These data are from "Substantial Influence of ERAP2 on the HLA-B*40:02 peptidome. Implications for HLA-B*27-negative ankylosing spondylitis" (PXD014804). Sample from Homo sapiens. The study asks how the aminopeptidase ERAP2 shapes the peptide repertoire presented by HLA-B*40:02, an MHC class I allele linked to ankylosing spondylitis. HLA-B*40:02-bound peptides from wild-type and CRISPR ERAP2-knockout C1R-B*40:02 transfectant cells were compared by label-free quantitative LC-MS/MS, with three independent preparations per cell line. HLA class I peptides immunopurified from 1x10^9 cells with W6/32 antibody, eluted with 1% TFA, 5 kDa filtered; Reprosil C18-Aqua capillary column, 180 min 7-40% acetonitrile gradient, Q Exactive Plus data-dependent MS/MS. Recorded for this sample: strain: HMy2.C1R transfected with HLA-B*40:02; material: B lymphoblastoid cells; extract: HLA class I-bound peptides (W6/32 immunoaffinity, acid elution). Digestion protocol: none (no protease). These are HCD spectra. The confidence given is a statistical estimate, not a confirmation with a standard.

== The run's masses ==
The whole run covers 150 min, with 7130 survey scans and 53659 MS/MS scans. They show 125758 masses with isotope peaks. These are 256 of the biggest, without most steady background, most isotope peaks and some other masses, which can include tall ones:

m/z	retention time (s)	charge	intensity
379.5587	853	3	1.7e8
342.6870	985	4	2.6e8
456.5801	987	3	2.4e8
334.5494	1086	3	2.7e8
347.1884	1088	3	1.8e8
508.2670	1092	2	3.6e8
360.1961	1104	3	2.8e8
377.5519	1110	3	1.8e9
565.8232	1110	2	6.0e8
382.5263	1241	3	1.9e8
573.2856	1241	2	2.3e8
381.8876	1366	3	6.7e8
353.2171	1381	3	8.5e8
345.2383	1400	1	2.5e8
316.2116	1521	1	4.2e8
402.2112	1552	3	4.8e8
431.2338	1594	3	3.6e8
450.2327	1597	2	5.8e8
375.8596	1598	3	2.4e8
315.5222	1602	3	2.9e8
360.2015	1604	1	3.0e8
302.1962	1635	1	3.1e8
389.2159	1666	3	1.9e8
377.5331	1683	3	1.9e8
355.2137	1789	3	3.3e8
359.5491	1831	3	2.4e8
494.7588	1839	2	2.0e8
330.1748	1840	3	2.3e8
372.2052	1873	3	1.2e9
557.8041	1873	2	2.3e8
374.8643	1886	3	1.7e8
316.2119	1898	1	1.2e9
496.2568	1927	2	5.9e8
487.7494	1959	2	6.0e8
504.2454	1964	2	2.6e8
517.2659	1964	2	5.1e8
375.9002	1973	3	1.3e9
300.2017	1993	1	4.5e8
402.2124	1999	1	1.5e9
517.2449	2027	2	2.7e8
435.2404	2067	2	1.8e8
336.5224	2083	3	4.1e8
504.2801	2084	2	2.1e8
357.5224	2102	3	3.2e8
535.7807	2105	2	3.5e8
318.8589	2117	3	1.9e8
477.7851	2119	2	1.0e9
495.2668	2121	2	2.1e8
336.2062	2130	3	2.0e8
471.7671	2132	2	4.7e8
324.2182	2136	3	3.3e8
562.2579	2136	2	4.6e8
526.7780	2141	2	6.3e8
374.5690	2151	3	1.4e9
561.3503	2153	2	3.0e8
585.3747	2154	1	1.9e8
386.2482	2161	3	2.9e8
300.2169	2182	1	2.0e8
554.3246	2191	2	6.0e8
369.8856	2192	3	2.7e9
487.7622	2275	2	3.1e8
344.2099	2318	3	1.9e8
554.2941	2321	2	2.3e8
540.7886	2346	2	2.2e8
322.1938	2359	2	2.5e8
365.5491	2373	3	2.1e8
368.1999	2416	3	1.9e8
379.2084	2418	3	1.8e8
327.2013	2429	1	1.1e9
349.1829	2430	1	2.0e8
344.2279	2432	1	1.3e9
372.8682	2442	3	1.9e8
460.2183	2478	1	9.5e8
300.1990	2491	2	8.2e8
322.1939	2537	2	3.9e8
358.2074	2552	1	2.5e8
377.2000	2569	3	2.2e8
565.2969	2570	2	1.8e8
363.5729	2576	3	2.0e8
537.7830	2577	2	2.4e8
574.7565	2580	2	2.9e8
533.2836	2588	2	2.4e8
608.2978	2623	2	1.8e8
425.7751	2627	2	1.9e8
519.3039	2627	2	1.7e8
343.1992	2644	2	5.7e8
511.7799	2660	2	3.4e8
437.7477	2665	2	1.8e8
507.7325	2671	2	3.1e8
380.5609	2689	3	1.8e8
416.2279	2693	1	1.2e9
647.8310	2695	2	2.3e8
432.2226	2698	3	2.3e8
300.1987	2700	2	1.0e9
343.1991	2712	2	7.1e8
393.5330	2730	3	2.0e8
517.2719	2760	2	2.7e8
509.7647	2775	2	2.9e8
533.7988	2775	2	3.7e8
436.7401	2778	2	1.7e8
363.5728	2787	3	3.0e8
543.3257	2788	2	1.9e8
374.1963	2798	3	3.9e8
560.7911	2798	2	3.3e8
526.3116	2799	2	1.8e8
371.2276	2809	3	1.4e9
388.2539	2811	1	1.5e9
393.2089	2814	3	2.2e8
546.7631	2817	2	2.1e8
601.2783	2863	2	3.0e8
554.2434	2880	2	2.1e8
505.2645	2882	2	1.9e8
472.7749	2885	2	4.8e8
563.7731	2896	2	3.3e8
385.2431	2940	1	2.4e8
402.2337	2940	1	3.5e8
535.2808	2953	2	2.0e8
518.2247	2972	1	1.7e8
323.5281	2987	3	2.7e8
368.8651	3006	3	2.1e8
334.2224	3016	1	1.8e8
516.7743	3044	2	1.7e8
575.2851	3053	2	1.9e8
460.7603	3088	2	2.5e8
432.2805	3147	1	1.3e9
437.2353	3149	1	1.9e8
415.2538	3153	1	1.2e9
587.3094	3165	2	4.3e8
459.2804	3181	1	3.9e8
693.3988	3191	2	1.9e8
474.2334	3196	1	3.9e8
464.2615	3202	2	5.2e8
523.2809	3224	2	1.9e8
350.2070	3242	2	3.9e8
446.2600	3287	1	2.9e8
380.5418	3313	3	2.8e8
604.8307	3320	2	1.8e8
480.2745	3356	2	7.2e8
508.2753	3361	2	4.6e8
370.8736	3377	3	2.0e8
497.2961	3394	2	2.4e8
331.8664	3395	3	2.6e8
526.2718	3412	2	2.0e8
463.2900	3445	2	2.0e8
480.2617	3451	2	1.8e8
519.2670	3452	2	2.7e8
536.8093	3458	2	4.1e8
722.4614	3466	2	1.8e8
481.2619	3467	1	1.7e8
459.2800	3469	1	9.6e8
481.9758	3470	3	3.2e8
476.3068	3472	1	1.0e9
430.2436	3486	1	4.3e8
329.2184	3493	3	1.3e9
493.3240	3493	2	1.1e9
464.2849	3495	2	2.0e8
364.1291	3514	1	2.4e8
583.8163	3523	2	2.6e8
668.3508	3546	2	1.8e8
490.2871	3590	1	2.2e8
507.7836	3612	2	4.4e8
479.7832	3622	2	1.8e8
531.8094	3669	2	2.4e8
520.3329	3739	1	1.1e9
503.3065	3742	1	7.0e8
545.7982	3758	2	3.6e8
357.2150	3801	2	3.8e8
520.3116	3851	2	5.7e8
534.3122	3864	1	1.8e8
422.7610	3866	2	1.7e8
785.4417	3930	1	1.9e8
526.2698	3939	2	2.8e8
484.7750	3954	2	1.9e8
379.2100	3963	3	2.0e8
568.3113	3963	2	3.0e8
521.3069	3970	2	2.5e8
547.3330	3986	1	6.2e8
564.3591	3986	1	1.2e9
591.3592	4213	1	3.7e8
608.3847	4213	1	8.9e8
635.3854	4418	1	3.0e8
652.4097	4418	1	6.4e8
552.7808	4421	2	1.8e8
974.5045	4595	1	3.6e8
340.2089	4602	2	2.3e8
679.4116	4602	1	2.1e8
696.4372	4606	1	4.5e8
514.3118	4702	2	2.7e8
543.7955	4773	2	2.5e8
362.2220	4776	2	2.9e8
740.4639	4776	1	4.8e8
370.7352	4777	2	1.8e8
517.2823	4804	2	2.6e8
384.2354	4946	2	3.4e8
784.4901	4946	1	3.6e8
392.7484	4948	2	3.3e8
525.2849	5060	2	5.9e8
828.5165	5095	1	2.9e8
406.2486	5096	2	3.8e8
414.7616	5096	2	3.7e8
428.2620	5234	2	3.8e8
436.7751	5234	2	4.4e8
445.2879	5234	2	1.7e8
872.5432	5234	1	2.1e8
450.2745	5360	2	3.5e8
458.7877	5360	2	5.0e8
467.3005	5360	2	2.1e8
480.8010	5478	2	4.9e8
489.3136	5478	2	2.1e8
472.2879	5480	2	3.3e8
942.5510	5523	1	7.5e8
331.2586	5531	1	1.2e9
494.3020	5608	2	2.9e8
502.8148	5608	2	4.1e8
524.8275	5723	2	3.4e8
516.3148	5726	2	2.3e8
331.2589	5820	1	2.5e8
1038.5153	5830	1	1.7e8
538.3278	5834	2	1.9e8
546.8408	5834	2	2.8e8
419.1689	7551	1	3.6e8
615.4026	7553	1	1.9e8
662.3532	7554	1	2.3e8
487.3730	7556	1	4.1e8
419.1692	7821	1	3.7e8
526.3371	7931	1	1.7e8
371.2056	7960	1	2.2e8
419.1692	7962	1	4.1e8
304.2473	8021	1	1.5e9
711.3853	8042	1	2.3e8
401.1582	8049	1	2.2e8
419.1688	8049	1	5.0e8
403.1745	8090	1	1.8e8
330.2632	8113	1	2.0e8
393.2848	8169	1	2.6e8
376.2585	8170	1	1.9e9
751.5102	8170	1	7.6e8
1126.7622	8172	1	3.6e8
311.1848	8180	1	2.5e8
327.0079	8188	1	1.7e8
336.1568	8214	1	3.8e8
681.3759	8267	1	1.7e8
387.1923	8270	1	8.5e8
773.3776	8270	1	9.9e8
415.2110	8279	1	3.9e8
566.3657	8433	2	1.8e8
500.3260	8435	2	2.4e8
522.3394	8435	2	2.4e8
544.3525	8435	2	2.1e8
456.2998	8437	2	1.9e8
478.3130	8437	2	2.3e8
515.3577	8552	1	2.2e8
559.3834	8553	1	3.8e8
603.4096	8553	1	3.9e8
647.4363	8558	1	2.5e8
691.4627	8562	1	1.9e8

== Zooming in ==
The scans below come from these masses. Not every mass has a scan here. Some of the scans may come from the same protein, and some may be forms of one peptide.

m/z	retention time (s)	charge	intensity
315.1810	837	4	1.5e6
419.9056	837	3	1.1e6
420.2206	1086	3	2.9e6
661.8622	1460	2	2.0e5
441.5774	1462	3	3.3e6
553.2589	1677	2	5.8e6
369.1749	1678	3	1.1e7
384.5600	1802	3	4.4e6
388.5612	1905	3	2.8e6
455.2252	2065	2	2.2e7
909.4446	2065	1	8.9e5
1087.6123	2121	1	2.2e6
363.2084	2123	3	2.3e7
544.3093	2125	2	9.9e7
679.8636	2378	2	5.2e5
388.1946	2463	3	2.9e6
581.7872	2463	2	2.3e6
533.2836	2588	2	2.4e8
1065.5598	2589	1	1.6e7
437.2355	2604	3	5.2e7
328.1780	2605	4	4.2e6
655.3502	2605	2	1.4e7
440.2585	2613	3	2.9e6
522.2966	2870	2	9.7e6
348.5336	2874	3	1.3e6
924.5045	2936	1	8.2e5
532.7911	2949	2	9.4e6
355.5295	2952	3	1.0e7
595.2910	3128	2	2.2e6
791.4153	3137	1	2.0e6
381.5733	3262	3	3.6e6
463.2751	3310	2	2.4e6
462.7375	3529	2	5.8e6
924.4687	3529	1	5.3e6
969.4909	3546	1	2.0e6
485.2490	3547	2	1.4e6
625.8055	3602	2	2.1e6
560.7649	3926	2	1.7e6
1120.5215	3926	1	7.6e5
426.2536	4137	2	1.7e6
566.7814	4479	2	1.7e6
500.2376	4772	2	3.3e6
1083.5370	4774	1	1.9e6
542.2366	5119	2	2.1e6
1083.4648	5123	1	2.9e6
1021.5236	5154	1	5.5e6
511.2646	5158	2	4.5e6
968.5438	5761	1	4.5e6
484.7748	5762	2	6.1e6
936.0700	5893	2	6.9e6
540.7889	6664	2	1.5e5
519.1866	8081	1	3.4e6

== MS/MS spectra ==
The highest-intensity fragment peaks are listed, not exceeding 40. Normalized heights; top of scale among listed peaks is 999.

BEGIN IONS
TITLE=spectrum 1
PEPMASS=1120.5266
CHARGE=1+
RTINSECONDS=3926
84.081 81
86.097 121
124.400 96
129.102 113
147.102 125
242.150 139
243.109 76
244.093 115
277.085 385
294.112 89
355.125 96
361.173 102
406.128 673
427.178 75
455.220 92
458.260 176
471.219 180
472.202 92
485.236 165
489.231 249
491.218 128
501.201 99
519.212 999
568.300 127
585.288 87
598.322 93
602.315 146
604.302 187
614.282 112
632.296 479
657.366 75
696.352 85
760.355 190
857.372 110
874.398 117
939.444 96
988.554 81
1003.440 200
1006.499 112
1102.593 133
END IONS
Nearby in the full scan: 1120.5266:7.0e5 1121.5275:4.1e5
Annotated peaks:
y3 +NEV: 361.17
y4 +Q: 489.23
y5 +L: 602.32
b2 +M[+15.9949]E: 277.09
b3 +E: 406.13
b4 +L: 519.21
b5 +L: 632.30
b6 +Q: 760.36
b7 +N: 874.40
b8 +E: 1003.44
y4-18: 471.22
y4-17: 472.20
y5-17: 585.29
b4-18: 501.20
b5-64: 568.30
b5-18: 614.28
b6-64: 696.35
b7-17: 857.37
b8-64: 939.44
a4: 491.22
a5: 604.30
internal LQ: 242.15
internal QN: 243.11
internal NE: 244.09
internal LQNE: 485.24
immonium L/I: 86.10
Suggested sequence: M[+15.9949]EELLQNEV (90%)
From: Protein phosphatase 1 regulatory subunit 12A (PPP1R12A, O14974)

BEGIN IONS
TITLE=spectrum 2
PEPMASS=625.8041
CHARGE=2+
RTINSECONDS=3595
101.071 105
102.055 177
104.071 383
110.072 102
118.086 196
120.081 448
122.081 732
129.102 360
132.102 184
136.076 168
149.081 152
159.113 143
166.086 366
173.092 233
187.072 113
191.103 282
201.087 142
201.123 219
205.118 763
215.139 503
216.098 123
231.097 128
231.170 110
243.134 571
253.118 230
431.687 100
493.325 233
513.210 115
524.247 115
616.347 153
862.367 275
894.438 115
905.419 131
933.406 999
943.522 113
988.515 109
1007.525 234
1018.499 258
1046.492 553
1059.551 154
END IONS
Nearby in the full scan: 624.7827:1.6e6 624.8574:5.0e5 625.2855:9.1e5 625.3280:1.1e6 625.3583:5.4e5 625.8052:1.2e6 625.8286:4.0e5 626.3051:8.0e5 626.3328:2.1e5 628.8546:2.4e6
Annotated peaks:
y1 +V: 118.09
y2 +S: 205.12
b7: 862.37
b7^2+: 431.69
b8 +A: 933.41
b9 +L: 1046.49
a9: 1018.50
immonium E: 102.06
immonium F: 120.08
Suggested sequence: REFNEEGALSV (90%)
From: Heterogeneous nuclear ribonucleoprotein R (HNRNPR, O43390)

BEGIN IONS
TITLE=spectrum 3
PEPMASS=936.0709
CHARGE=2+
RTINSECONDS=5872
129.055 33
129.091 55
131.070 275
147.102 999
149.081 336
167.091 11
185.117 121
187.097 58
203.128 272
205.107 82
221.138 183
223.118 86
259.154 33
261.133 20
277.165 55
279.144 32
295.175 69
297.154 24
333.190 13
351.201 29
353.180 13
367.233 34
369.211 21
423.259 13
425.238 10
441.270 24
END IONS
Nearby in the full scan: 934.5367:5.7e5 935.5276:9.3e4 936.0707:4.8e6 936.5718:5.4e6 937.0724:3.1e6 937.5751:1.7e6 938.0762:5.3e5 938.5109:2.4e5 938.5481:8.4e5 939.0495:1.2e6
Annotated peaks: none made
Suggested sequence: no confident match

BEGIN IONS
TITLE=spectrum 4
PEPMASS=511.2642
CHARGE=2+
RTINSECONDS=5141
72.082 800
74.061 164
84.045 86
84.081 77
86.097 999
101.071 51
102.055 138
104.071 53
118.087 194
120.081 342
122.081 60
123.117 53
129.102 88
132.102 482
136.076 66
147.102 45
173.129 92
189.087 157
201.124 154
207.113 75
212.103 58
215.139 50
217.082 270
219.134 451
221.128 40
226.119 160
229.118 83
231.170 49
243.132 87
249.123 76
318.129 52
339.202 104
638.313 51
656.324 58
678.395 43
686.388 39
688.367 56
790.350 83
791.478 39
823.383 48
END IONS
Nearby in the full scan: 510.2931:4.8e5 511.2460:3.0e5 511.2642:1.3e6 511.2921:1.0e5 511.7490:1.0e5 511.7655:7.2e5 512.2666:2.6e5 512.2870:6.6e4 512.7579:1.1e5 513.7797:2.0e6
Annotated peaks:
y1 +V: 118.09
y2 +T: 219.13
b2 +SE: 217.08
b3 +T: 318.13
b6 +PQL: 656.32
y2-18: 201.12
y6-18: 686.39
b6-18: 638.31
a2: 189.09
internal FT-28: 221.13
internal PQ: 226.12
internal FT: 249.12
internal PQL: 339.20
immonium V: 72.08
immonium T: 74.06
immonium E-18: 84.05
immonium L/I: 86.10
immonium Q: 101.07
immonium E: 102.06
immonium F: 120.08
Suggested sequence: SETPQLFTV (99%)
From: Splicing factor 3B subunit 2 (SF3B2, Q13435)

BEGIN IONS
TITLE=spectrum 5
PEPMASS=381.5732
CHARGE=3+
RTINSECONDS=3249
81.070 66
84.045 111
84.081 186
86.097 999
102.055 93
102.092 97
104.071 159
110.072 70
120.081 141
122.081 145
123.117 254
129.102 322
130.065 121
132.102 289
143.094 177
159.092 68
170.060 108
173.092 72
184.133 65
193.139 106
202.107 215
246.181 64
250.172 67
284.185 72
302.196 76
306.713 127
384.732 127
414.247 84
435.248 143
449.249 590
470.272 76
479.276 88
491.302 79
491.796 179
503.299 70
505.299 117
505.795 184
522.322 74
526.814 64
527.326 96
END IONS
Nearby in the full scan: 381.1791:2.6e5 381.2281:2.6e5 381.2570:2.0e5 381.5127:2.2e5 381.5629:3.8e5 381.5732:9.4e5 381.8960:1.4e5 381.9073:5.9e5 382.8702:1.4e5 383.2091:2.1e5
Annotated peaks:
y2 +KV: 246.18
y4 +AW: 503.30
b3 +REK: 414.25
b4 +L: 527.33
immonium E-18: 84.05
immonium K-17: 84.08
immonium L/I: 86.10
immonium E: 102.06
immonium W: 159.09
Suggested sequence: REKLIAWKV (99%)
From: Inositol hexakisphosphate and diphosphoinositol-pentakisphosphate kinase 2 (PPIP5K2, O43314)

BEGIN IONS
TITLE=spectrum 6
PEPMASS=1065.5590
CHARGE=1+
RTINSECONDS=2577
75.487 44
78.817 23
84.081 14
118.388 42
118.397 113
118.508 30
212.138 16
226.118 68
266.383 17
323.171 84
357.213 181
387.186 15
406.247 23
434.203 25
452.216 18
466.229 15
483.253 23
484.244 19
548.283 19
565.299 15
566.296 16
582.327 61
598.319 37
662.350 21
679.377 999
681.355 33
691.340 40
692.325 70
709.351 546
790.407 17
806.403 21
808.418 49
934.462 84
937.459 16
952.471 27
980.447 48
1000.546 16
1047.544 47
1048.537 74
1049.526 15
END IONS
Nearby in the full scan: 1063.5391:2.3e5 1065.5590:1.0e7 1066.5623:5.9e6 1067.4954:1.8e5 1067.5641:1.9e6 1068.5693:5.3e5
Annotated peaks:
y3 +PQL: 357.21
y5 +PQ: 582.33
y6 +P: 679.38
y7 +E: 808.42
y8 +E: 937.46
b3 +KEE: 387.19
b4 +P: 484.24
b6 +PQ: 709.35
b7 +P: 806.40
b8 +Q: 934.46
y5-17: 565.30
y6-17: 662.35
y7-18: 790.41
b4-18: 466.23
b6-18: 691.34
b6-17: 692.33
a6: 681.36
parent-18: 1047.54
parent-17: 1048.54
internal PQ: 226.12
internal PPQ: 323.17
internal EPPQ: 452.22
internal PPQPQ: 548.28
immonium K-17: 84.08
Suggested sequence: KEEPPQPQL (99%)
From: GEL complex subunit OPTI (RAB5IF, Q9BUV8)

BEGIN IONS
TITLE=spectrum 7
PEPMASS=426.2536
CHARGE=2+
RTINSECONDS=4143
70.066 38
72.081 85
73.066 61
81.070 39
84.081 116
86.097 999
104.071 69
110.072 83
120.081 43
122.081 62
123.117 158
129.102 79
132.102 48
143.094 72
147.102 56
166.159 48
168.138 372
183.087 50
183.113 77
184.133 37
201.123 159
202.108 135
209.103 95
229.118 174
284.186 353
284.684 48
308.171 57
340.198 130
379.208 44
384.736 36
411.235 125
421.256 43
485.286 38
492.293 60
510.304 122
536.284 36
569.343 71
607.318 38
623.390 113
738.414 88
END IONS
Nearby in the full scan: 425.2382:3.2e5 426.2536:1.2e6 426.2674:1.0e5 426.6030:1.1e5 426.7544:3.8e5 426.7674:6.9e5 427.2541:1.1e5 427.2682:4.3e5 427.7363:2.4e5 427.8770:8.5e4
Annotated peaks:
y1 +L: 132.10
y3 +HA: 340.20
y4 +A: 411.24
y5 +V: 510.30
y6 +I: 623.39
y7 +D: 738.41
b2 +LD: 229.12
a2: 201.12
internal AH: 209.10
internal VAH: 308.17
internal VAHA: 379.21
internal IVAH: 421.26
immonium V: 72.08
immonium L/I: 86.10
immonium H: 110.07
Suggested sequence: LDIVAHAL (99%)
From: Rho GTPase-activating protein 31 (ARHGAP31, Q2M1Z3)

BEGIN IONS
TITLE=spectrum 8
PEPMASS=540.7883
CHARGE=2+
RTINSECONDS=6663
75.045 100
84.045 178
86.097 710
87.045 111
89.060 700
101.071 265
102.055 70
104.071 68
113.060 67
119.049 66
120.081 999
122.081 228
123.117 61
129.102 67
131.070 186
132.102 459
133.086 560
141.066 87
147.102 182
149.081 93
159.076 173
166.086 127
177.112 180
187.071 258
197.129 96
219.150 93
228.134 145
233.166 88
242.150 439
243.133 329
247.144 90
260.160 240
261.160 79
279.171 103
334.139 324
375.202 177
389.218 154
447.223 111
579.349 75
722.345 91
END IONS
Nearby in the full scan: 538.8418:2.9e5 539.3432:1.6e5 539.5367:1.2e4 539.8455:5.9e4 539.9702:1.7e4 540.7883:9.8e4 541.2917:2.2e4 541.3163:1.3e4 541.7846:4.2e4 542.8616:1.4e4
Annotated peaks:
y1 +L: 132.10
y2 +Q: 260.16
b2 +GE: 187.07
b3 +F: 334.14
b4 +L: 447.22
b6 +QF: 722.35
y2-18: 242.15
y2-17: 243.13
a2: 159.08
internal FV-28: 219.15
internal VQ: 228.13
internal FL-28: 233.17
internal FV: 247.14
internal FL: 261.16
internal QFV: 375.20
internal FLQ: 389.22
immonium E-18: 84.05
immonium L/I: 86.10
immonium Q: 101.07
immonium E: 102.06
immonium F: 120.08
Suggested sequence: GEFLQFVQL (99%)
From: Condensin-2 complex subunit G2 (NCAPG2, Q86XI2)

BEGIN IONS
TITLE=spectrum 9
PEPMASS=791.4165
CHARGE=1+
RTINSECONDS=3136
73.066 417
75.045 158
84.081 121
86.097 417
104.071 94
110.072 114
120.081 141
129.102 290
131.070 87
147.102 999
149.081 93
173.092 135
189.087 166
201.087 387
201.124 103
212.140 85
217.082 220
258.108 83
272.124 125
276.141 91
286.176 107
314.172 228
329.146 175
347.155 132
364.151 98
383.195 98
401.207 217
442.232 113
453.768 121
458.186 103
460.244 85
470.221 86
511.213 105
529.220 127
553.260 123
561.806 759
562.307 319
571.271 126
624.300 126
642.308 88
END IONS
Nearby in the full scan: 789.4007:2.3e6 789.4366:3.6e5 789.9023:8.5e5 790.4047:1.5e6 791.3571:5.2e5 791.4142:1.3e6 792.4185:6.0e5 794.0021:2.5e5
Annotated peaks:
b2 +AE: 201.09
b3 +I: 314.17
b4 +S: 401.21
y5-18: 460.24
b4-18: 383.20
b5-18: 470.22
b6-18: 571.27
b7-18: 642.31
a2: 173.09
a3: 286.18
internal SSTA: 347.16
immonium L/I: 86.10
Suggested sequence: AEISSTAL (90%)
From: Inositol hexakisphosphate and diphosphoinositol-pentakisphosphate kinase 2 (PPIP5K2, O43314)

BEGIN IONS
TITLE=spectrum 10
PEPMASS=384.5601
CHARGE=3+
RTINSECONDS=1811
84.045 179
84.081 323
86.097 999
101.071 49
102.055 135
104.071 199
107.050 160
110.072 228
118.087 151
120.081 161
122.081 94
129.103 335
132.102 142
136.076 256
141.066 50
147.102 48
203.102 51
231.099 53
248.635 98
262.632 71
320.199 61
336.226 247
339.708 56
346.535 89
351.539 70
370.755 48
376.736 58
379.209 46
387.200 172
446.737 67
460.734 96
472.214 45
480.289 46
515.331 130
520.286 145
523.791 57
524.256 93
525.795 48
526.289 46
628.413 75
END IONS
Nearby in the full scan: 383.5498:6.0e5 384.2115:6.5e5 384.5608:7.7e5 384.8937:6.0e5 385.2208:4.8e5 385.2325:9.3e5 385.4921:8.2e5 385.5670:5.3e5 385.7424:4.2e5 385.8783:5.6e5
Annotated peaks:
y1 +V: 118.09
y4 +LRQ: 515.33
y5 +I: 628.41
b3 +RET: 387.20
b4 +H: 524.26
b4^2+: 262.63
immonium E-18: 84.05
immonium L/I: 86.10
immonium Q: 101.07
immonium E: 102.06
immonium H: 110.07
Suggested sequence: RETHILRQV (99%)
From: Phosphorylase b kinase gamma catalytic chain, liver/testis isoform (PHKG2, P15735)

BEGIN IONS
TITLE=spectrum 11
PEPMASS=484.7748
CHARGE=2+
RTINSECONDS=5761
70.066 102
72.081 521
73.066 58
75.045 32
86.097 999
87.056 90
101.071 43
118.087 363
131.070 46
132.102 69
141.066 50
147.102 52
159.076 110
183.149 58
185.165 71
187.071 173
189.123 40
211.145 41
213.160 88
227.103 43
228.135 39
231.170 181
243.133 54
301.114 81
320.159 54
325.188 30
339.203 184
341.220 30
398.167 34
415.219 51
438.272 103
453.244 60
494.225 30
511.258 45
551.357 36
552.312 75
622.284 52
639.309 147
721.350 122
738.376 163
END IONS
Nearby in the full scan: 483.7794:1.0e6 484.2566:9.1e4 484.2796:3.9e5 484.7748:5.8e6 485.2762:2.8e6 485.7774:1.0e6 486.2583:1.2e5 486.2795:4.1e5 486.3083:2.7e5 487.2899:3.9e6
Annotated peaks:
y1 +V: 118.09
y2 +L: 231.17
b2 +GE: 187.07
b3 +N: 301.11
b4 +P: 398.17
b6 +LQ: 639.31
b7 +V: 738.38
y2-18: 213.16
b5-17: 494.23
b6-17: 622.28
b7-17: 721.35
a2: 159.08
internal PL-28: 183.15
internal PL: 211.15
internal QV: 228.14
internal NPL: 325.19
internal PLQ: 339.20
internal LQV: 341.22
internal PLQV: 438.27
internal NPLQ: 453.24
internal PLQVL: 551.36
immonium P: 70.07
immonium V: 72.08
immonium L/I: 86.10
immonium N: 87.06
immonium Q: 101.07
Suggested sequence: GENPLQVLV (99%)
From: Small ribosomal subunit protein uS7 (RPS5, P46782)

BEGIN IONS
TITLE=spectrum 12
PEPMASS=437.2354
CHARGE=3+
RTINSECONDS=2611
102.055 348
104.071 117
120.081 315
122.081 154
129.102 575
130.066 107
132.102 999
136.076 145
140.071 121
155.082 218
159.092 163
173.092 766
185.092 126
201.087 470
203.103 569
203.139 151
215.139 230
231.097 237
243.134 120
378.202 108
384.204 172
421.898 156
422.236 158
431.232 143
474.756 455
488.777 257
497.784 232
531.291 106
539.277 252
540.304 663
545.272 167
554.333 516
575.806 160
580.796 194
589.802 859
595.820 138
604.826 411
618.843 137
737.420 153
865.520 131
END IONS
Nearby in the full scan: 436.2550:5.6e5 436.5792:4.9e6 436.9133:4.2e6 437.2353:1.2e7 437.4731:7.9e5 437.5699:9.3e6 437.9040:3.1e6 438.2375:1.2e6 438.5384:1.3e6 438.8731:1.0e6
Annotated peaks:
y1 +L: 132.10
y2 +A: 203.14
y8^2+: 540.30
y9^2+ +E: 604.83
b2 +TE: 231.10
b9^2+: 589.80
y9-18^2+: 595.82
b8-18^2+: 545.27
b9-18^2+: 580.80
a2: 203.10
parent-18^3+: 431.23
immonium E: 102.06
immonium Y: 136.08
immonium W: 159.09
Suggested sequence: TEYRKKWDAL (90%)
From: StAR-related lipid transfer protein 7, mitochondrial (STARD7, Q9NQZ5)

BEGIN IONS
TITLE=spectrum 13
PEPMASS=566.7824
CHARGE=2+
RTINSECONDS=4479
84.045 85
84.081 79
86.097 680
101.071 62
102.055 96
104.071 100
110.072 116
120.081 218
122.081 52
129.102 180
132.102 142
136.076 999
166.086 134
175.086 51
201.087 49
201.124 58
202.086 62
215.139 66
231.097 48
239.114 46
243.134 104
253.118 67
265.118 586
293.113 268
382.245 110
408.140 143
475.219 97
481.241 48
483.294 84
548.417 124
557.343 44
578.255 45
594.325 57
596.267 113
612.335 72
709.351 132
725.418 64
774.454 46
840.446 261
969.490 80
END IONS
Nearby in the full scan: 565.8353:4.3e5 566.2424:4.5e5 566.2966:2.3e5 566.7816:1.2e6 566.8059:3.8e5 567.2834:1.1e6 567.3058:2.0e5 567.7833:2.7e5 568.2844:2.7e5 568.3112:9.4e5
Annotated peaks:
y1 +L: 132.10
y3 +HL: 382.25
y4 +T: 483.29
y5 +E: 612.34
y6 +L: 725.42
y7 +D: 840.45
y8 +E: 969.49
b2 +YE: 293.11
b3 +D: 408.14
y5-18: 594.33
a2: 265.12
internal LE-28: 215.14
internal ET: 231.10
internal TH: 239.11
internal LE: 243.13
internal LETH: 481.24
immonium E-18: 84.05
immonium L/I: 86.10
immonium E: 102.06
immonium H: 110.07
immonium Y: 136.08
Suggested sequence: YEDLETHLL (99%)
From: Protein DBF4 homolog A (DBF4, Q9UBU7)

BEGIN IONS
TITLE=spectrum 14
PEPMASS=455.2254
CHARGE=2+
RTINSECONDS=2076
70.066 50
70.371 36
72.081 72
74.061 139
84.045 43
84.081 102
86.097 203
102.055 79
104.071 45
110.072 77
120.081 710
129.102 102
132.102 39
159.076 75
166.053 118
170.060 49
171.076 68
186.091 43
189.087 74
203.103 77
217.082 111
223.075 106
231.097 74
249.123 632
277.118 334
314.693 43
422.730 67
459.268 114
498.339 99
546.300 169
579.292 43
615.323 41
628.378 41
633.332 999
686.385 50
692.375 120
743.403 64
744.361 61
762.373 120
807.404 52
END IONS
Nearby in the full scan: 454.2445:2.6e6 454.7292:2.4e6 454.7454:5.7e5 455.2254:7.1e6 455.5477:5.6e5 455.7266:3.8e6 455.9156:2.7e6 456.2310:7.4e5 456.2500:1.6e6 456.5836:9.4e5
Annotated peaks:
y1 +L: 132.10
y5: 459.27
y6 +S: 546.30
y7 +S: 633.33
y8 +E: 762.37
b2 +FE: 277.12
y7-18: 615.32
y8-18: 744.36
a2: 249.12
internal ES-28: 189.09
internal ES: 217.08
immonium E-18: 84.05
immonium L/I: 86.10
immonium E: 102.06
immonium F: 120.08
Suggested sequence: FESSGGRGL (99%)
From: Inhibitor of growth protein 5 (ING5, Q8WYH8)

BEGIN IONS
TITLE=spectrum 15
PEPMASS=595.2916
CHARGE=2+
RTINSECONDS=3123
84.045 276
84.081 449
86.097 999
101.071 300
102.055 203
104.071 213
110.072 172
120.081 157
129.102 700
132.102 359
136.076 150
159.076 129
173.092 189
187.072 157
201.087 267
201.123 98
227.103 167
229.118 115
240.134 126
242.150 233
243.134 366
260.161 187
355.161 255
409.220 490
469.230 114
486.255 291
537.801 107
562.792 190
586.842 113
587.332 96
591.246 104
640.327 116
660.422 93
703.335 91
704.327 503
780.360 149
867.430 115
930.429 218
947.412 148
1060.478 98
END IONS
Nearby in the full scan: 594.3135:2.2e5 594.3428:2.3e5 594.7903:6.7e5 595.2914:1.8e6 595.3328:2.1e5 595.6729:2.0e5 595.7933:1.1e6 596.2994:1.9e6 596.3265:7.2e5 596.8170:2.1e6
Annotated peaks:
y1 +L: 132.10
y2 +Q: 260.16
y4 +PE: 486.26
b2 +GE: 187.07
b5 +M[+15.9949]KE: 591.25
b6 +L: 704.33
b8 +PE: 930.43
y2-18: 242.15
y2-17: 243.13
y4-17: 469.23
b6-64: 640.33
a2: 159.08
internal PEQ: 355.16
immonium E-18: 84.05
immonium K-17: 84.08
immonium L/I: 86.10
immonium Q: 101.07
immonium E: 102.06
Suggested sequence: GEM[+15.9949]KELPEQL (99%)
From: Scaffold attachment factor B1 (SAFB, Q15424)

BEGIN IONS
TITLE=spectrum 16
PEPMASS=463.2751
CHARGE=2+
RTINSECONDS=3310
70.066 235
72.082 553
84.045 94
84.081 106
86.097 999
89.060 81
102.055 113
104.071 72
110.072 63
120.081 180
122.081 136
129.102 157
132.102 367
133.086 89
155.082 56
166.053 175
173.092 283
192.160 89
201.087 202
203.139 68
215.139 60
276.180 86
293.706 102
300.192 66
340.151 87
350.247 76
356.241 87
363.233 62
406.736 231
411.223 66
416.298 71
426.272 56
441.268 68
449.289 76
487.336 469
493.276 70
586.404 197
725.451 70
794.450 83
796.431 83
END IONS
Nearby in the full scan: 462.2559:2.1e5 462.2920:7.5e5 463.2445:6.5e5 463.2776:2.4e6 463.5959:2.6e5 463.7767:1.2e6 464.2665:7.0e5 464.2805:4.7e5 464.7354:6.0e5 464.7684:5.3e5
Annotated peaks:
y1 +L: 132.10
y3 +RK: 416.30
y4 +A: 487.34
y5 +V: 586.40
y5^2+: 293.71
y6^2+ +L: 350.25
b3 +[-17.0265]-QDL: 340.15
b7: 794.45
a1: 84.05
internal ARK: 356.24
immonium V: 72.08
immonium K-17: 84.08
immonium L/I: 86.10
Suggested sequence: [-17.0265]-QDLVARKL (98%)
From: Pleckstrin homology domain-containing family O member 1 (PLEKHO1, Q53GL0)

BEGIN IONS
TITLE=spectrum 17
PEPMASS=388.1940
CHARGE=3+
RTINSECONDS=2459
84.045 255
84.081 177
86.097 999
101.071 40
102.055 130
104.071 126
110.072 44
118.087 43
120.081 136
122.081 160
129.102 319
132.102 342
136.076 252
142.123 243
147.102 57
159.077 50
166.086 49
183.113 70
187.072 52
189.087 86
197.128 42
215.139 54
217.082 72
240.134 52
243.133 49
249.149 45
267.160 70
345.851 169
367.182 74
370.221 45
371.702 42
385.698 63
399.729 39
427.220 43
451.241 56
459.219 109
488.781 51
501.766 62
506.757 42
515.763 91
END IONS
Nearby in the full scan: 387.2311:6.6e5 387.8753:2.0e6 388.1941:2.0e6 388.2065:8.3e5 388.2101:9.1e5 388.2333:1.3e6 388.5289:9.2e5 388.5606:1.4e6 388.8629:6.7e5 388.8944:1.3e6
Annotated peaks:
y1 +V: 118.09
b2 +SE: 217.08
b6^2+: 385.70
b7^2+ +M[+15.9949]: 459.22
a2: 189.09
immonium E-18: 84.05
immonium L/I: 86.10
immonium Q: 101.07
immonium E: 102.06
immonium H: 110.07
immonium F: 120.08
Suggested sequence: SERHFIM[+15.9949]QV (99%)
From: Importin subunit beta-1 (KPNB1, Q14974)

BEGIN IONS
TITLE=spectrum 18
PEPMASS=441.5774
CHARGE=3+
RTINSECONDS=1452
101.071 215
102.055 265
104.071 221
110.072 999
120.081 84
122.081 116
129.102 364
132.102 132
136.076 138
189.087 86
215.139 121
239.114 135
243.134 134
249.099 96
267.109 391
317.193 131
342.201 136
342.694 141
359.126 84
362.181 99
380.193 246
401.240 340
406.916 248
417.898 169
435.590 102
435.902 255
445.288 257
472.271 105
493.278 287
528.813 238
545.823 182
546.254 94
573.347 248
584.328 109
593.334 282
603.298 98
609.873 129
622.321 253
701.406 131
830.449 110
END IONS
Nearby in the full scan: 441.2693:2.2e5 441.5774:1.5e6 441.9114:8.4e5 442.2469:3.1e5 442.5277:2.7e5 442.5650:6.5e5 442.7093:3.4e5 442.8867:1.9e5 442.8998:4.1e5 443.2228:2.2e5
Annotated peaks:
y3 +RAA: 317.19
y4 +K: 445.29
y5 +Q: 573.35
y6 +Q: 701.41
y7 +E: 830.45
y8^2+ +L: 472.27
y9^2+ +L: 528.81
y10^2+ +E: 593.33
b2 +HE: 267.11
b3 +L: 380.19
b4 +L: 493.28
b5 +E: 622.32
y6-17^2+: 342.69
y10-18^2+: 584.33
b2-18: 249.10
b3-18: 362.18
a2: 239.11
parent-17^3+: 435.90
internal EL-28: 215.14
internal EL: 243.13
immonium Q: 101.07
immonium E: 102.06
immonium H: 110.07
Suggested sequence: HELLEQQKRAA (99%)
From: Splicing factor 3B subunit 2 (SF3B2, Q13435)

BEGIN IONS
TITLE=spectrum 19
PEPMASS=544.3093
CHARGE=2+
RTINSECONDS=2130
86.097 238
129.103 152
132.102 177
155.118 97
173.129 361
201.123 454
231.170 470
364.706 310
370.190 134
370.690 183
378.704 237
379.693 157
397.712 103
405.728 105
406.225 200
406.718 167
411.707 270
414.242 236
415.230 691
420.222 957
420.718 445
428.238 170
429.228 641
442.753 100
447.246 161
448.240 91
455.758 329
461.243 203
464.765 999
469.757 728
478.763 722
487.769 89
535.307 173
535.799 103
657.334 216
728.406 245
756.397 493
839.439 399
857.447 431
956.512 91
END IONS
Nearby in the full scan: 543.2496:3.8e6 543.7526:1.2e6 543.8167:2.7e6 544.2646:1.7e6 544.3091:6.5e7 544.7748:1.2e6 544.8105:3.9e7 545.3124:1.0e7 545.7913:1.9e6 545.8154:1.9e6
Annotated peaks:
y1 +L: 132.10
y2 +V: 231.17
b3 +REK: 414.24
b5 +EN: 657.33
b6 +V: 756.40
b6^2+: 378.70
b7 +T: 857.45
b7^2+: 429.23
b8 +V: 956.51
b8^2+: 478.76
b6-17^2+: 370.19
b7-18: 839.44
b7-18^2+: 420.22
b7-17^2+: 420.72
b8-18^2+: 469.76
a6: 728.41
parent-18^2+: 535.31
parent-17^2+: 535.80
internal VT-28: 173.13
internal VT: 201.12
immonium L/I: 86.10
Suggested sequence: REKENVTVL (99%)
From: Condensin-2 complex subunit G2 (NCAPG2, Q86XI2)

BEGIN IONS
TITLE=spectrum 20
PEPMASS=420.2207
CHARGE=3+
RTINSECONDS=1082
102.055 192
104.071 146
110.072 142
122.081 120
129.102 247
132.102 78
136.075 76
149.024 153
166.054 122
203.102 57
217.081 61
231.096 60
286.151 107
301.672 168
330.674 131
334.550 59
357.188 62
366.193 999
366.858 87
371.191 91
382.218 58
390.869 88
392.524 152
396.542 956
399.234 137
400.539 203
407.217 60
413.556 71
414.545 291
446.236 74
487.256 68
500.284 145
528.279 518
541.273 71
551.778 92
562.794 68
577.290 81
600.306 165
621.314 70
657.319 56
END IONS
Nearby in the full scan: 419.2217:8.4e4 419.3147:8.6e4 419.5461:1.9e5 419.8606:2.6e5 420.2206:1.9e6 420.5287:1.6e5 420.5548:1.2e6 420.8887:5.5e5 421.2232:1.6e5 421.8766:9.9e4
Annotated peaks:
y4: 446.24
y5^2+ +R: 301.67
y6^2+ +E: 366.19
y8^2+ +LE: 487.26
y9^2+ +E: 551.78
b2 +RE: 286.15
b3 +L: 399.23
b4 +E: 528.28
b5 +E: 657.32
b6^2+ +R: 407.22
y6-18^2+: 357.19
b8-17^2+: 541.27
a4: 500.28
parent-17^3+: 414.55
immonium E: 102.06
Suggested sequence: RELEERERAA (99%)
From: Spliceosome-associated protein CWC15 homolog (CWC15, Q9P013)

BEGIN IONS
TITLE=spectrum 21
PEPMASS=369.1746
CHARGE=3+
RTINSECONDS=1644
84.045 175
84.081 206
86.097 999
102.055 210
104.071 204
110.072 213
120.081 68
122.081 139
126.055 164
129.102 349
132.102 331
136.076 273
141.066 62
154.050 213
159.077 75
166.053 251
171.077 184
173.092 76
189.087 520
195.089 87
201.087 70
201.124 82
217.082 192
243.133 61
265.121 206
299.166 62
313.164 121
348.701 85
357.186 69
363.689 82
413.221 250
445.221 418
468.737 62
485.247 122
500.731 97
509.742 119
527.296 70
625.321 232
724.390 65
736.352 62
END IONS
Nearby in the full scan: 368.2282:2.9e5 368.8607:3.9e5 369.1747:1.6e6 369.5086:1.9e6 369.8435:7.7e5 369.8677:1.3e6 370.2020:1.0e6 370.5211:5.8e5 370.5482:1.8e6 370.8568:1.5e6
Annotated peaks:
y1 +M[+15.9949]: 166.05
y2 +V: 265.12
y6^2+: 363.69
y7^2+ +Y: 445.22
y8^2+ +E: 509.74
b2 +SE: 217.08
y2-64: 201.12
y7-64^2+: 413.22
a2: 189.09
immonium E-18: 84.05
immonium E: 102.06
immonium H: 110.07
immonium Y: 136.08
Suggested sequence: SEYARPHVM[+15.9949] (90%) or SEYTRSYVT (5%)
Different peptides fit this precursor.
From: Atrophin-1 (ATN1, P54259) (or a close relative)

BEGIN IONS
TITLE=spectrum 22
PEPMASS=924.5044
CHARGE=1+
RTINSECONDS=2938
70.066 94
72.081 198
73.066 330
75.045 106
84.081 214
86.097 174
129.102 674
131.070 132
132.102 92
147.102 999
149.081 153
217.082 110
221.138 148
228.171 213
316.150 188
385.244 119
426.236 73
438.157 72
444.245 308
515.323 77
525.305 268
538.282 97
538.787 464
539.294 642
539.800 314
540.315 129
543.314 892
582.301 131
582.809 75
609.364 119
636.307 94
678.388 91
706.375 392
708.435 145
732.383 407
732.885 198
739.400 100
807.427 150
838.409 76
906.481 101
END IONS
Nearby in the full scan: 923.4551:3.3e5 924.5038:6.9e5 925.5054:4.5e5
Annotated peaks:
y5: 609.36
y6 +V: 708.44
b2 +TD: 217.08
b3 +V: 316.15
b4 +K: 444.25
b5 +V: 543.31
b6 +Y: 706.38
b7 +T: 807.43
b4-18: 426.24
b5-18: 525.31
a5: 515.32
parent-18: 906.48
immonium V: 72.08
immonium K-17: 84.08
Suggested sequence: TDVKVYTV (99%)
From: Inositol hexakisphosphate and diphosphoinositol-pentakisphosphate kinase 2 (PPIP5K2, O43314) (or a close relative)

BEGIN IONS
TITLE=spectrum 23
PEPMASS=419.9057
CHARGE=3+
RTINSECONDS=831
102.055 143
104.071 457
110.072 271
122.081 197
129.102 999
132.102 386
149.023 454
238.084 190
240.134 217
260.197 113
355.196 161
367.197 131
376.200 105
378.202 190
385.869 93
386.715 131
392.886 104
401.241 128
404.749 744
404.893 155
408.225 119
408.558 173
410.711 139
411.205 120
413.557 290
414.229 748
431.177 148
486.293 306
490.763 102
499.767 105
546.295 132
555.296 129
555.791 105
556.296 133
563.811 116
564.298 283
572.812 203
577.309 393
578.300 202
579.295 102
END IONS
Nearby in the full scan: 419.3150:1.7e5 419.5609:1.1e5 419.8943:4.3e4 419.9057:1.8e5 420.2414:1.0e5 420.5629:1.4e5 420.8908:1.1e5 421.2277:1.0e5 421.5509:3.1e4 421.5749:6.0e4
Annotated peaks:
y1 +L: 132.10
y2 +K: 260.20
y4 +PE: 486.29
b6^2+: 386.72
b8^2+ +PE: 499.77
b9^2+ +K: 563.81
b2-18: 240.13
b6-17^2+: 378.20
b9-17^2+: 555.30
parent-17^3+: 414.23
internal KEP: 355.20
immonium E: 102.06
Suggested sequence: KEKEKEPEKL (90%)
From: Splicing factor 3B subunit 2 (SF3B2, Q13435)

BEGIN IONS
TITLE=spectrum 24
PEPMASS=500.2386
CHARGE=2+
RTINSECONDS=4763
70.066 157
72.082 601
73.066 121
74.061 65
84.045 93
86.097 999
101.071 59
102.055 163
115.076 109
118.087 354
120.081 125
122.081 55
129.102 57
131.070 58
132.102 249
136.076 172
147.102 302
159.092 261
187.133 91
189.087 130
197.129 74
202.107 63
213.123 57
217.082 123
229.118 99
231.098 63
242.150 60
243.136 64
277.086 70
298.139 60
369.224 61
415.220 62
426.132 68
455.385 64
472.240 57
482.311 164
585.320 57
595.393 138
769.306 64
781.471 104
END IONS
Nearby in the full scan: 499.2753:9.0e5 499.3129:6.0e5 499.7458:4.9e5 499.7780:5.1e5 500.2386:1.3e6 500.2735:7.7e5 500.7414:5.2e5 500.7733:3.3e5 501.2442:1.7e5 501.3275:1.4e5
Annotated peaks:
y1 +V: 118.09
b6: 769.31
immonium V: 72.08
immonium E-18: 84.05
immonium L/I: 86.10
immonium E: 102.06
immonium Y: 136.08
Suggested sequence: YESLM[+15.9949]EIV (85%) or none of these (15%)
From: Importin subunit beta-1 (KPNB1, Q14974)

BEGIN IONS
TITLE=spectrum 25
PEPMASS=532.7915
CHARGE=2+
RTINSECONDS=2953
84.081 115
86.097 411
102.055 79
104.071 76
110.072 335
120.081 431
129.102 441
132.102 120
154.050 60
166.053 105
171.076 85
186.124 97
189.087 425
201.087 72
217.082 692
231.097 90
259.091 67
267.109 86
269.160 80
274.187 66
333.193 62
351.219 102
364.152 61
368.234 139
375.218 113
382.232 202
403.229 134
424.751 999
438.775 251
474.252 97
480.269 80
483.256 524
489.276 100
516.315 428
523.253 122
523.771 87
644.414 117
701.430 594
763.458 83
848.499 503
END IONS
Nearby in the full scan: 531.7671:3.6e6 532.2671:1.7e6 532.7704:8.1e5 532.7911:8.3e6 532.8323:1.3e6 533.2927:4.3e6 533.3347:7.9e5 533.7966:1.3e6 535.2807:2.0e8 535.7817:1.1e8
Annotated peaks:
y2 +RV: 274.19
y3 +E: 403.23
y4 +L: 516.32
y5 +K: 644.41
y6 +G: 701.43
y6^2+: 351.22
y7 +F: 848.50
y7^2+: 424.75
y8^2+ +E: 489.28
b2 +SE: 217.08
b3 +F: 364.15
b8^2+: 474.25
y8-18^2+: 480.27
a2: 189.09
internal GK: 186.12
internal FGK: 333.19
immonium K-17: 84.08
immonium L/I: 86.10
immonium E: 102.06
immonium F: 120.08
Suggested sequence: SEFGKLERV (99%)
From: Heterogeneous nuclear ribonucleoprotein R (HNRNPR, O43390)

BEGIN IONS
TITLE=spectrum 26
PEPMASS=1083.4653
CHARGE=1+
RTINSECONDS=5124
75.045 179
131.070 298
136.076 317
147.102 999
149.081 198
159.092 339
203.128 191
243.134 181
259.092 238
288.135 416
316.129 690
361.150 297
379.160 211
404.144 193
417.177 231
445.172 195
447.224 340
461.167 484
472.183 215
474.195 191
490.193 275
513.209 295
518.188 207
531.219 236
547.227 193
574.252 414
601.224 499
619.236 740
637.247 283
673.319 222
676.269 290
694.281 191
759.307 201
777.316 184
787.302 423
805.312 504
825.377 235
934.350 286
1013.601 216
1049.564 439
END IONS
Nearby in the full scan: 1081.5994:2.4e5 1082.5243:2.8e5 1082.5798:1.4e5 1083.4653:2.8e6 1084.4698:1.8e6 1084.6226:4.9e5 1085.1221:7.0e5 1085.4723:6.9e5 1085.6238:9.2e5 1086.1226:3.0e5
Annotated peaks:
y3 +WEL: 447.22
y7: 825.38
b2 +EE: 259.09
b6: 637.25
y2-18: 243.13
b4-18: 461.17
b5-18: 518.19
b6-18: 619.24
b7-18: 805.31
b8-18: 934.35
internal YGGT: 379.16
internal TWE: 417.18
internal GTWE: 474.20
immonium Y: 136.08
immonium W: 159.09
Suggested sequence: EEYGGTWEL (90%)
From: GEL complex subunit OPTI (RAB5IF, Q9BUV8)

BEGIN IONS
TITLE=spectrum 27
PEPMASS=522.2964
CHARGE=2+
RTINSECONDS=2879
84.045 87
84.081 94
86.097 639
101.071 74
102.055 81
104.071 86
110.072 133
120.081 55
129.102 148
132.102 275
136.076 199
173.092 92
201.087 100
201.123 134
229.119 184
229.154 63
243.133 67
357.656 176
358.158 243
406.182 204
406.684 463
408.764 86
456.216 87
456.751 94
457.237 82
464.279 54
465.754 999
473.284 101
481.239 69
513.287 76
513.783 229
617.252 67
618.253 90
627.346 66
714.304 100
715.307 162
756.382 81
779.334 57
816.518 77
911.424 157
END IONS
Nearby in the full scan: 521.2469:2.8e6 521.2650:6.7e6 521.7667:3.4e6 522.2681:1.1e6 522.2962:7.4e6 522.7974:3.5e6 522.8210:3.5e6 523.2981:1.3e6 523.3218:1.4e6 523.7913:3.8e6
Annotated peaks:
y1 +L: 132.10
b5: 627.35
b6 +E: 756.38
b7^2+ +R: 456.75
parent-18^2+: 513.29
parent-17^2+: 513.78
immonium E-18: 84.05
immonium L/I: 86.10
immonium E: 102.06
Suggested sequence: REELVERL (90%)
From: Splicing factor 3B subunit 2 (SF3B2, Q13435)

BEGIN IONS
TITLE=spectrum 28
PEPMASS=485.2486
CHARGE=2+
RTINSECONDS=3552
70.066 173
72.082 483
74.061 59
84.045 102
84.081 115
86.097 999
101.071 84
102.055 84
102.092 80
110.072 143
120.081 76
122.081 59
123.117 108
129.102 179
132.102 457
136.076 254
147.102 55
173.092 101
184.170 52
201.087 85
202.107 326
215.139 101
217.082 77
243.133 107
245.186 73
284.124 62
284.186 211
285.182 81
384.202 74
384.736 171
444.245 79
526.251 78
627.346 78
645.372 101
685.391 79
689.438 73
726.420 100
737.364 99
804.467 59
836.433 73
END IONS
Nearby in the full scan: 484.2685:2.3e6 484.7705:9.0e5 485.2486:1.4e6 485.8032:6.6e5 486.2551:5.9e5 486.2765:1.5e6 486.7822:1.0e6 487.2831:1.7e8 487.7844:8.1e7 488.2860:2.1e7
Annotated peaks:
y1 +L: 132.10
y4 +PSQ: 444.25
b2 +LE: 243.13
b5 +GPE: 526.25
a2: 215.14
internal EGP: 284.12
immonium P: 70.07
immonium E-18: 84.05
immonium L/I: 86.10
immonium Q: 101.07
immonium E: 102.06
Suggested sequence: LEGPEPSQL (90%)
From: Importin subunit beta-1 (KPNB1, Q14974)

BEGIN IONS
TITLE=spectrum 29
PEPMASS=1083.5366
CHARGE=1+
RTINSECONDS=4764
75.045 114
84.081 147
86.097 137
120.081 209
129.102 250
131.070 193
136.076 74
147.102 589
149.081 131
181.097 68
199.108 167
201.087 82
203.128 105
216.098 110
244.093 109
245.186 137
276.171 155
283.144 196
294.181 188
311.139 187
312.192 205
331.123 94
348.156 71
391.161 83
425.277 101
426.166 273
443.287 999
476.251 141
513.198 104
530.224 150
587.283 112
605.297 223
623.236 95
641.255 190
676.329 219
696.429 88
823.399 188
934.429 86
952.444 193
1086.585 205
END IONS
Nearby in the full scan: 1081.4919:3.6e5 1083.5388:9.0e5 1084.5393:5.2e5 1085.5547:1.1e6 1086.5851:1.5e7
Annotated peaks:
y2 +LI: 245.19
y4 +PT: 443.29
b2 +FY: 311.14
b3 +D: 426.17
b4 +S: 513.20
b5 +Q: 641.26
b8 +PTL: 952.44
y4-18: 425.28
b8-18: 934.43
a2: 283.14
internal PT-18: 181.10
internal PT: 199.11
internal SQ: 216.10
internal PTL-18: 294.18
internal PTL: 312.19
internal DSQ: 331.12
immonium L/I: 86.10
immonium F: 120.08
immonium Y: 136.08
Suggested sequence: FYDSQPTLI (95%)
From: CAAX prenyl protease 1 homolog (ZMPSTE24, O75844)

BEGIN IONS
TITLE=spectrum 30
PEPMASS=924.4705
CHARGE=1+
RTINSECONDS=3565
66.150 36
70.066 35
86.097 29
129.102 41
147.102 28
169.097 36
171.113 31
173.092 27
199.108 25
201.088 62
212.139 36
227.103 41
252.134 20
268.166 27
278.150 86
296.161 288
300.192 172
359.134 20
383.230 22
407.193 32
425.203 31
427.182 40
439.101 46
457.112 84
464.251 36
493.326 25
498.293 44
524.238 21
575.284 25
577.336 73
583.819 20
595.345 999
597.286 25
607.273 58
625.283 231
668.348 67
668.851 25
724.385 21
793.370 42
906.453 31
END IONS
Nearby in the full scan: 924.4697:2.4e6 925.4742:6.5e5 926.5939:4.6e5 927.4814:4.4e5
Annotated peaks:
y3 +PAL: 300.19
y5 +PT: 498.29
y6 +P: 595.35
y7 +E: 724.39
b2 +AE: 201.09
b4 +EP: 427.18
b5 +P: 524.24
b6 +T: 625.28
b8 +PA: 793.37
y4-18: 383.23
y6-18: 577.34
b6-18: 607.27
a2: 173.09
a6: 597.29
parent-18: 906.45
internal PA: 169.10
internal PT-28: 171.11
internal PT: 199.11
internal EP: 227.10
internal PPT-18: 278.15
internal PPT: 296.16
internal EPPT: 425.20
internal PPTPA: 464.25
immonium P: 70.07
immonium L/I: 86.10
Suggested sequence: AEEPPTPAL (99%)
From: Pleckstrin homology domain-containing family O member 1 (PLEKHO1, Q53GL0)

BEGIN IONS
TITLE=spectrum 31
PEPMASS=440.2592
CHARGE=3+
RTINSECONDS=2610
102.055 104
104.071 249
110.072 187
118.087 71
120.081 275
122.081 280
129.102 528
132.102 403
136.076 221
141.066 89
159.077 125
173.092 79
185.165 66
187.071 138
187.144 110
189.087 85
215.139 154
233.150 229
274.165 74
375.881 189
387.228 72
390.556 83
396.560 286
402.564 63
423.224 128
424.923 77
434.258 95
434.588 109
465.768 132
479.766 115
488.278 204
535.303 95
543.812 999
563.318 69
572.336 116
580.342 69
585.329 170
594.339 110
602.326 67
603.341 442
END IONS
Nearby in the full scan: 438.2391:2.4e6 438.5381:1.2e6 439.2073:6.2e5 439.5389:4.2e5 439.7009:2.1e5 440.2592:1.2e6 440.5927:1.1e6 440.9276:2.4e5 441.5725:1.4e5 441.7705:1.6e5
Annotated peaks:
y1 +I: 132.10
y2 +T: 233.15
b7^2+: 423.22
b8^2+ +I: 479.77
b9^2+ +K: 543.81
b10^2+ +T: 594.34
y2-18: 215.14
b9-17^2+: 535.30
b10-18^2+: 585.33
parent-18^3+: 434.26
immonium E: 102.06
immonium F: 120.08
parent-18^3+ iso1: 434.59
Suggested sequence: REAAFRNIKTI (90%)
From: Small ribosomal subunit protein uS7 (RPS5, P46782)

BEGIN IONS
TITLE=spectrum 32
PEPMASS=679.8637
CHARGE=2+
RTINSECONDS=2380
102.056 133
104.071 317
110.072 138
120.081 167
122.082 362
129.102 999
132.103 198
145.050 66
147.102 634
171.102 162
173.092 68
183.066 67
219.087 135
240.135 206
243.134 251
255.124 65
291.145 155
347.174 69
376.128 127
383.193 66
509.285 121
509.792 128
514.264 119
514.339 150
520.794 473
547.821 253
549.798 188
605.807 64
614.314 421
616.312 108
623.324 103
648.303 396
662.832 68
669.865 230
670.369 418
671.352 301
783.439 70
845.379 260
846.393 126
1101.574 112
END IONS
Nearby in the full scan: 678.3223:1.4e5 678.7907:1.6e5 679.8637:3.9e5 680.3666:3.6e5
Annotated peaks:
y1 +L: 132.10
y8: 845.38
y10 +KK: 1101.57
b4: 514.34
b7 +PGD: 783.44
b10^2+ +LSD: 549.80
b11^2+ +E: 614.31
y2-18: 243.13
b2-18: 240.14
b11-17^2+: 605.81
parent-17^2+: 671.35
internal PGDL: 383.19
immonium E: 102.06
Suggested sequence: KEKKPGDLSDEL (90%)
From: Splicing factor 3B subunit 2 (SF3B2, Q13435)

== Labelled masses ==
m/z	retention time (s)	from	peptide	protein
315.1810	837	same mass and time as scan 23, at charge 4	KEKEKEPEKL	SF3B2
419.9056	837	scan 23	KEKEKEPEKL	SF3B2
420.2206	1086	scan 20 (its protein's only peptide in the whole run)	RELEERERAA	CWC15 (rests on one peptide)
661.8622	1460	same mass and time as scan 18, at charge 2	HELLEQQKRAA	SF3B2
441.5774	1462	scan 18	HELLEQQKRAA	SF3B2
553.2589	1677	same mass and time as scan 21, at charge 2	SEYARPHVM[+15.9949]	ATN1 (or a close relative)
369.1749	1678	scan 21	SEYARPHVM[+15.9949]	ATN1 (or a close relative)
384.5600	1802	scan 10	RETHILRQV	PHKG2
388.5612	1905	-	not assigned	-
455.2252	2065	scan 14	FESSGGRGL	ING5
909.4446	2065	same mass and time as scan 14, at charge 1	FESSGGRGL	ING5
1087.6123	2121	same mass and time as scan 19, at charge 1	REKENVTVL	NCAPG2
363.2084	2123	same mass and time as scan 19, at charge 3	REKENVTVL	NCAPG2
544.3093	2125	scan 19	REKENVTVL	NCAPG2
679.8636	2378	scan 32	KEKKPGDLSDEL	SF3B2
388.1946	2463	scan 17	SERHFIM[+15.9949]QV	KPNB1
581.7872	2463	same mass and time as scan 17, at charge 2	SERHFIM[+15.9949]QV	KPNB1
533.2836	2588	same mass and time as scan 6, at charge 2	KEEPPQPQL	RAB5IF
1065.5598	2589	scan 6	KEEPPQPQL	RAB5IF
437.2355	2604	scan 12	TEYRKKWDAL	STARD7
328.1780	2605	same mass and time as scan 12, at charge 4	TEYRKKWDAL	STARD7
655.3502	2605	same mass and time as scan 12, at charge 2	TEYRKKWDAL	STARD7
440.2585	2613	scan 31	REAAFRNIKTI	RPS5
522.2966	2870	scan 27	REELVERL	SF3B2
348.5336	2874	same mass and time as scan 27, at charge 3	REELVERL	SF3B2
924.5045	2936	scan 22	TDVKVYTV	PPIP5K2 (or a close relative)
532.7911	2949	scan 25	SEFGKLERV	HNRNPR
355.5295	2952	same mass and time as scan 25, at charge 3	SEFGKLERV	HNRNPR
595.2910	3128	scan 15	GEM[+15.9949]KELPEQL	SAFB
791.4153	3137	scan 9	AEISSTAL	PPIP5K2
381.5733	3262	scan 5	REKLIAWKV	PPIP5K2
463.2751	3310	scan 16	[-17.0265]-QDLVARKL	PLEKHO1
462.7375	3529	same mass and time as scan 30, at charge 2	AEEPPTPAL	PLEKHO1
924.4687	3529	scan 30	AEEPPTPAL	PLEKHO1
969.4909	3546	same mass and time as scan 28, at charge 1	LEGPEPSQL	KPNB1
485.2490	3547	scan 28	LEGPEPSQL	KPNB1
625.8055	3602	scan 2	REFNEEGALSV	HNRNPR
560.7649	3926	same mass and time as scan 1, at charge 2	M[+15.9949]EELLQNEV	PPP1R12A
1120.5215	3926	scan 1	M[+15.9949]EELLQNEV	PPP1R12A
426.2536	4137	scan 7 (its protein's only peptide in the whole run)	LDIVAHAL	ARHGAP31 (rests on one peptide)
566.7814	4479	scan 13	YEDLETHLL	DBF4
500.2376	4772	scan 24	YESLM[+15.9949]EIV	KPNB1
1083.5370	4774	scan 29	FYDSQPTLI	ZMPSTE24
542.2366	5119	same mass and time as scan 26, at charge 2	EEYGGTWEL	RAB5IF
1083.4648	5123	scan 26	EEYGGTWEL	RAB5IF
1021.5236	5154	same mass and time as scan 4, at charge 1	SETPQLFTV	SF3B2
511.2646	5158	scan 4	SETPQLFTV	SF3B2
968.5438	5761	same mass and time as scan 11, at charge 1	GENPLQVLV	RPS5
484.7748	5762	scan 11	GENPLQVLV	RPS5
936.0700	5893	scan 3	not assigned	-
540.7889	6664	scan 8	GEFLQFVQL	NCAPG2
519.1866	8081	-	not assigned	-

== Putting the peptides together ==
- Scans 2 and 25: 2 peptides of Heterogeneous nuclear ribonucleoprotein R (HNRNPR, O43390). These scans cover residues 69-79 and 362-370 of its 633 residues.
- Scans 4, 18, 23, 27 and 32: 5 peptides of Splicing factor 3B subunit 2 (SF3B2, Q13435). These scans cover residues 47-54, 175-185, 401-410, 602-613 and 778-786 of its 895 residues.
- Scans 5, 9 and 22: 3 peptides of Inositol hexakisphosphate and diphosphoinositol-pentakisphosphate kinase 2 (PPIP5K2, O43314). These scans cover residues 245-252, 289-297 and 1162-1169 of its 1243 residues. 1 of the peptides could also come from a close relative.
- Scans 6 and 26: 2 peptides of GEL complex subunit OPTI (RAB5IF, Q9BUV8). These scans cover residues 7-15 and 95-103 of its 137 residues.
- Scans 8 and 19: 2 peptides of Condensin-2 complex subunit G2 (NCAPG2, Q86XI2). These scans cover residues 17-25 and 599-607 of its 1143 residues.
- Scans 11 and 31: 2 peptides of Small ribosomal subunit protein uS7 (RPS5, P46782). These scans cover residues 105-113 and 159-169 of its 204 residues.
- Scans 16 and 30: 2 peptides of Pleckstrin homology domain-containing family O member 1 (PLEKHO1, Q53GL0). These scans cover residues 291-299 and 309-316 of its 409 residues.
- Scans 17, 24 and 28: 3 peptides of Importin subunit beta-1 (KPNB1, Q14974). These scans cover residues 213-221, 394-402 and 529-536 of its 876 residues.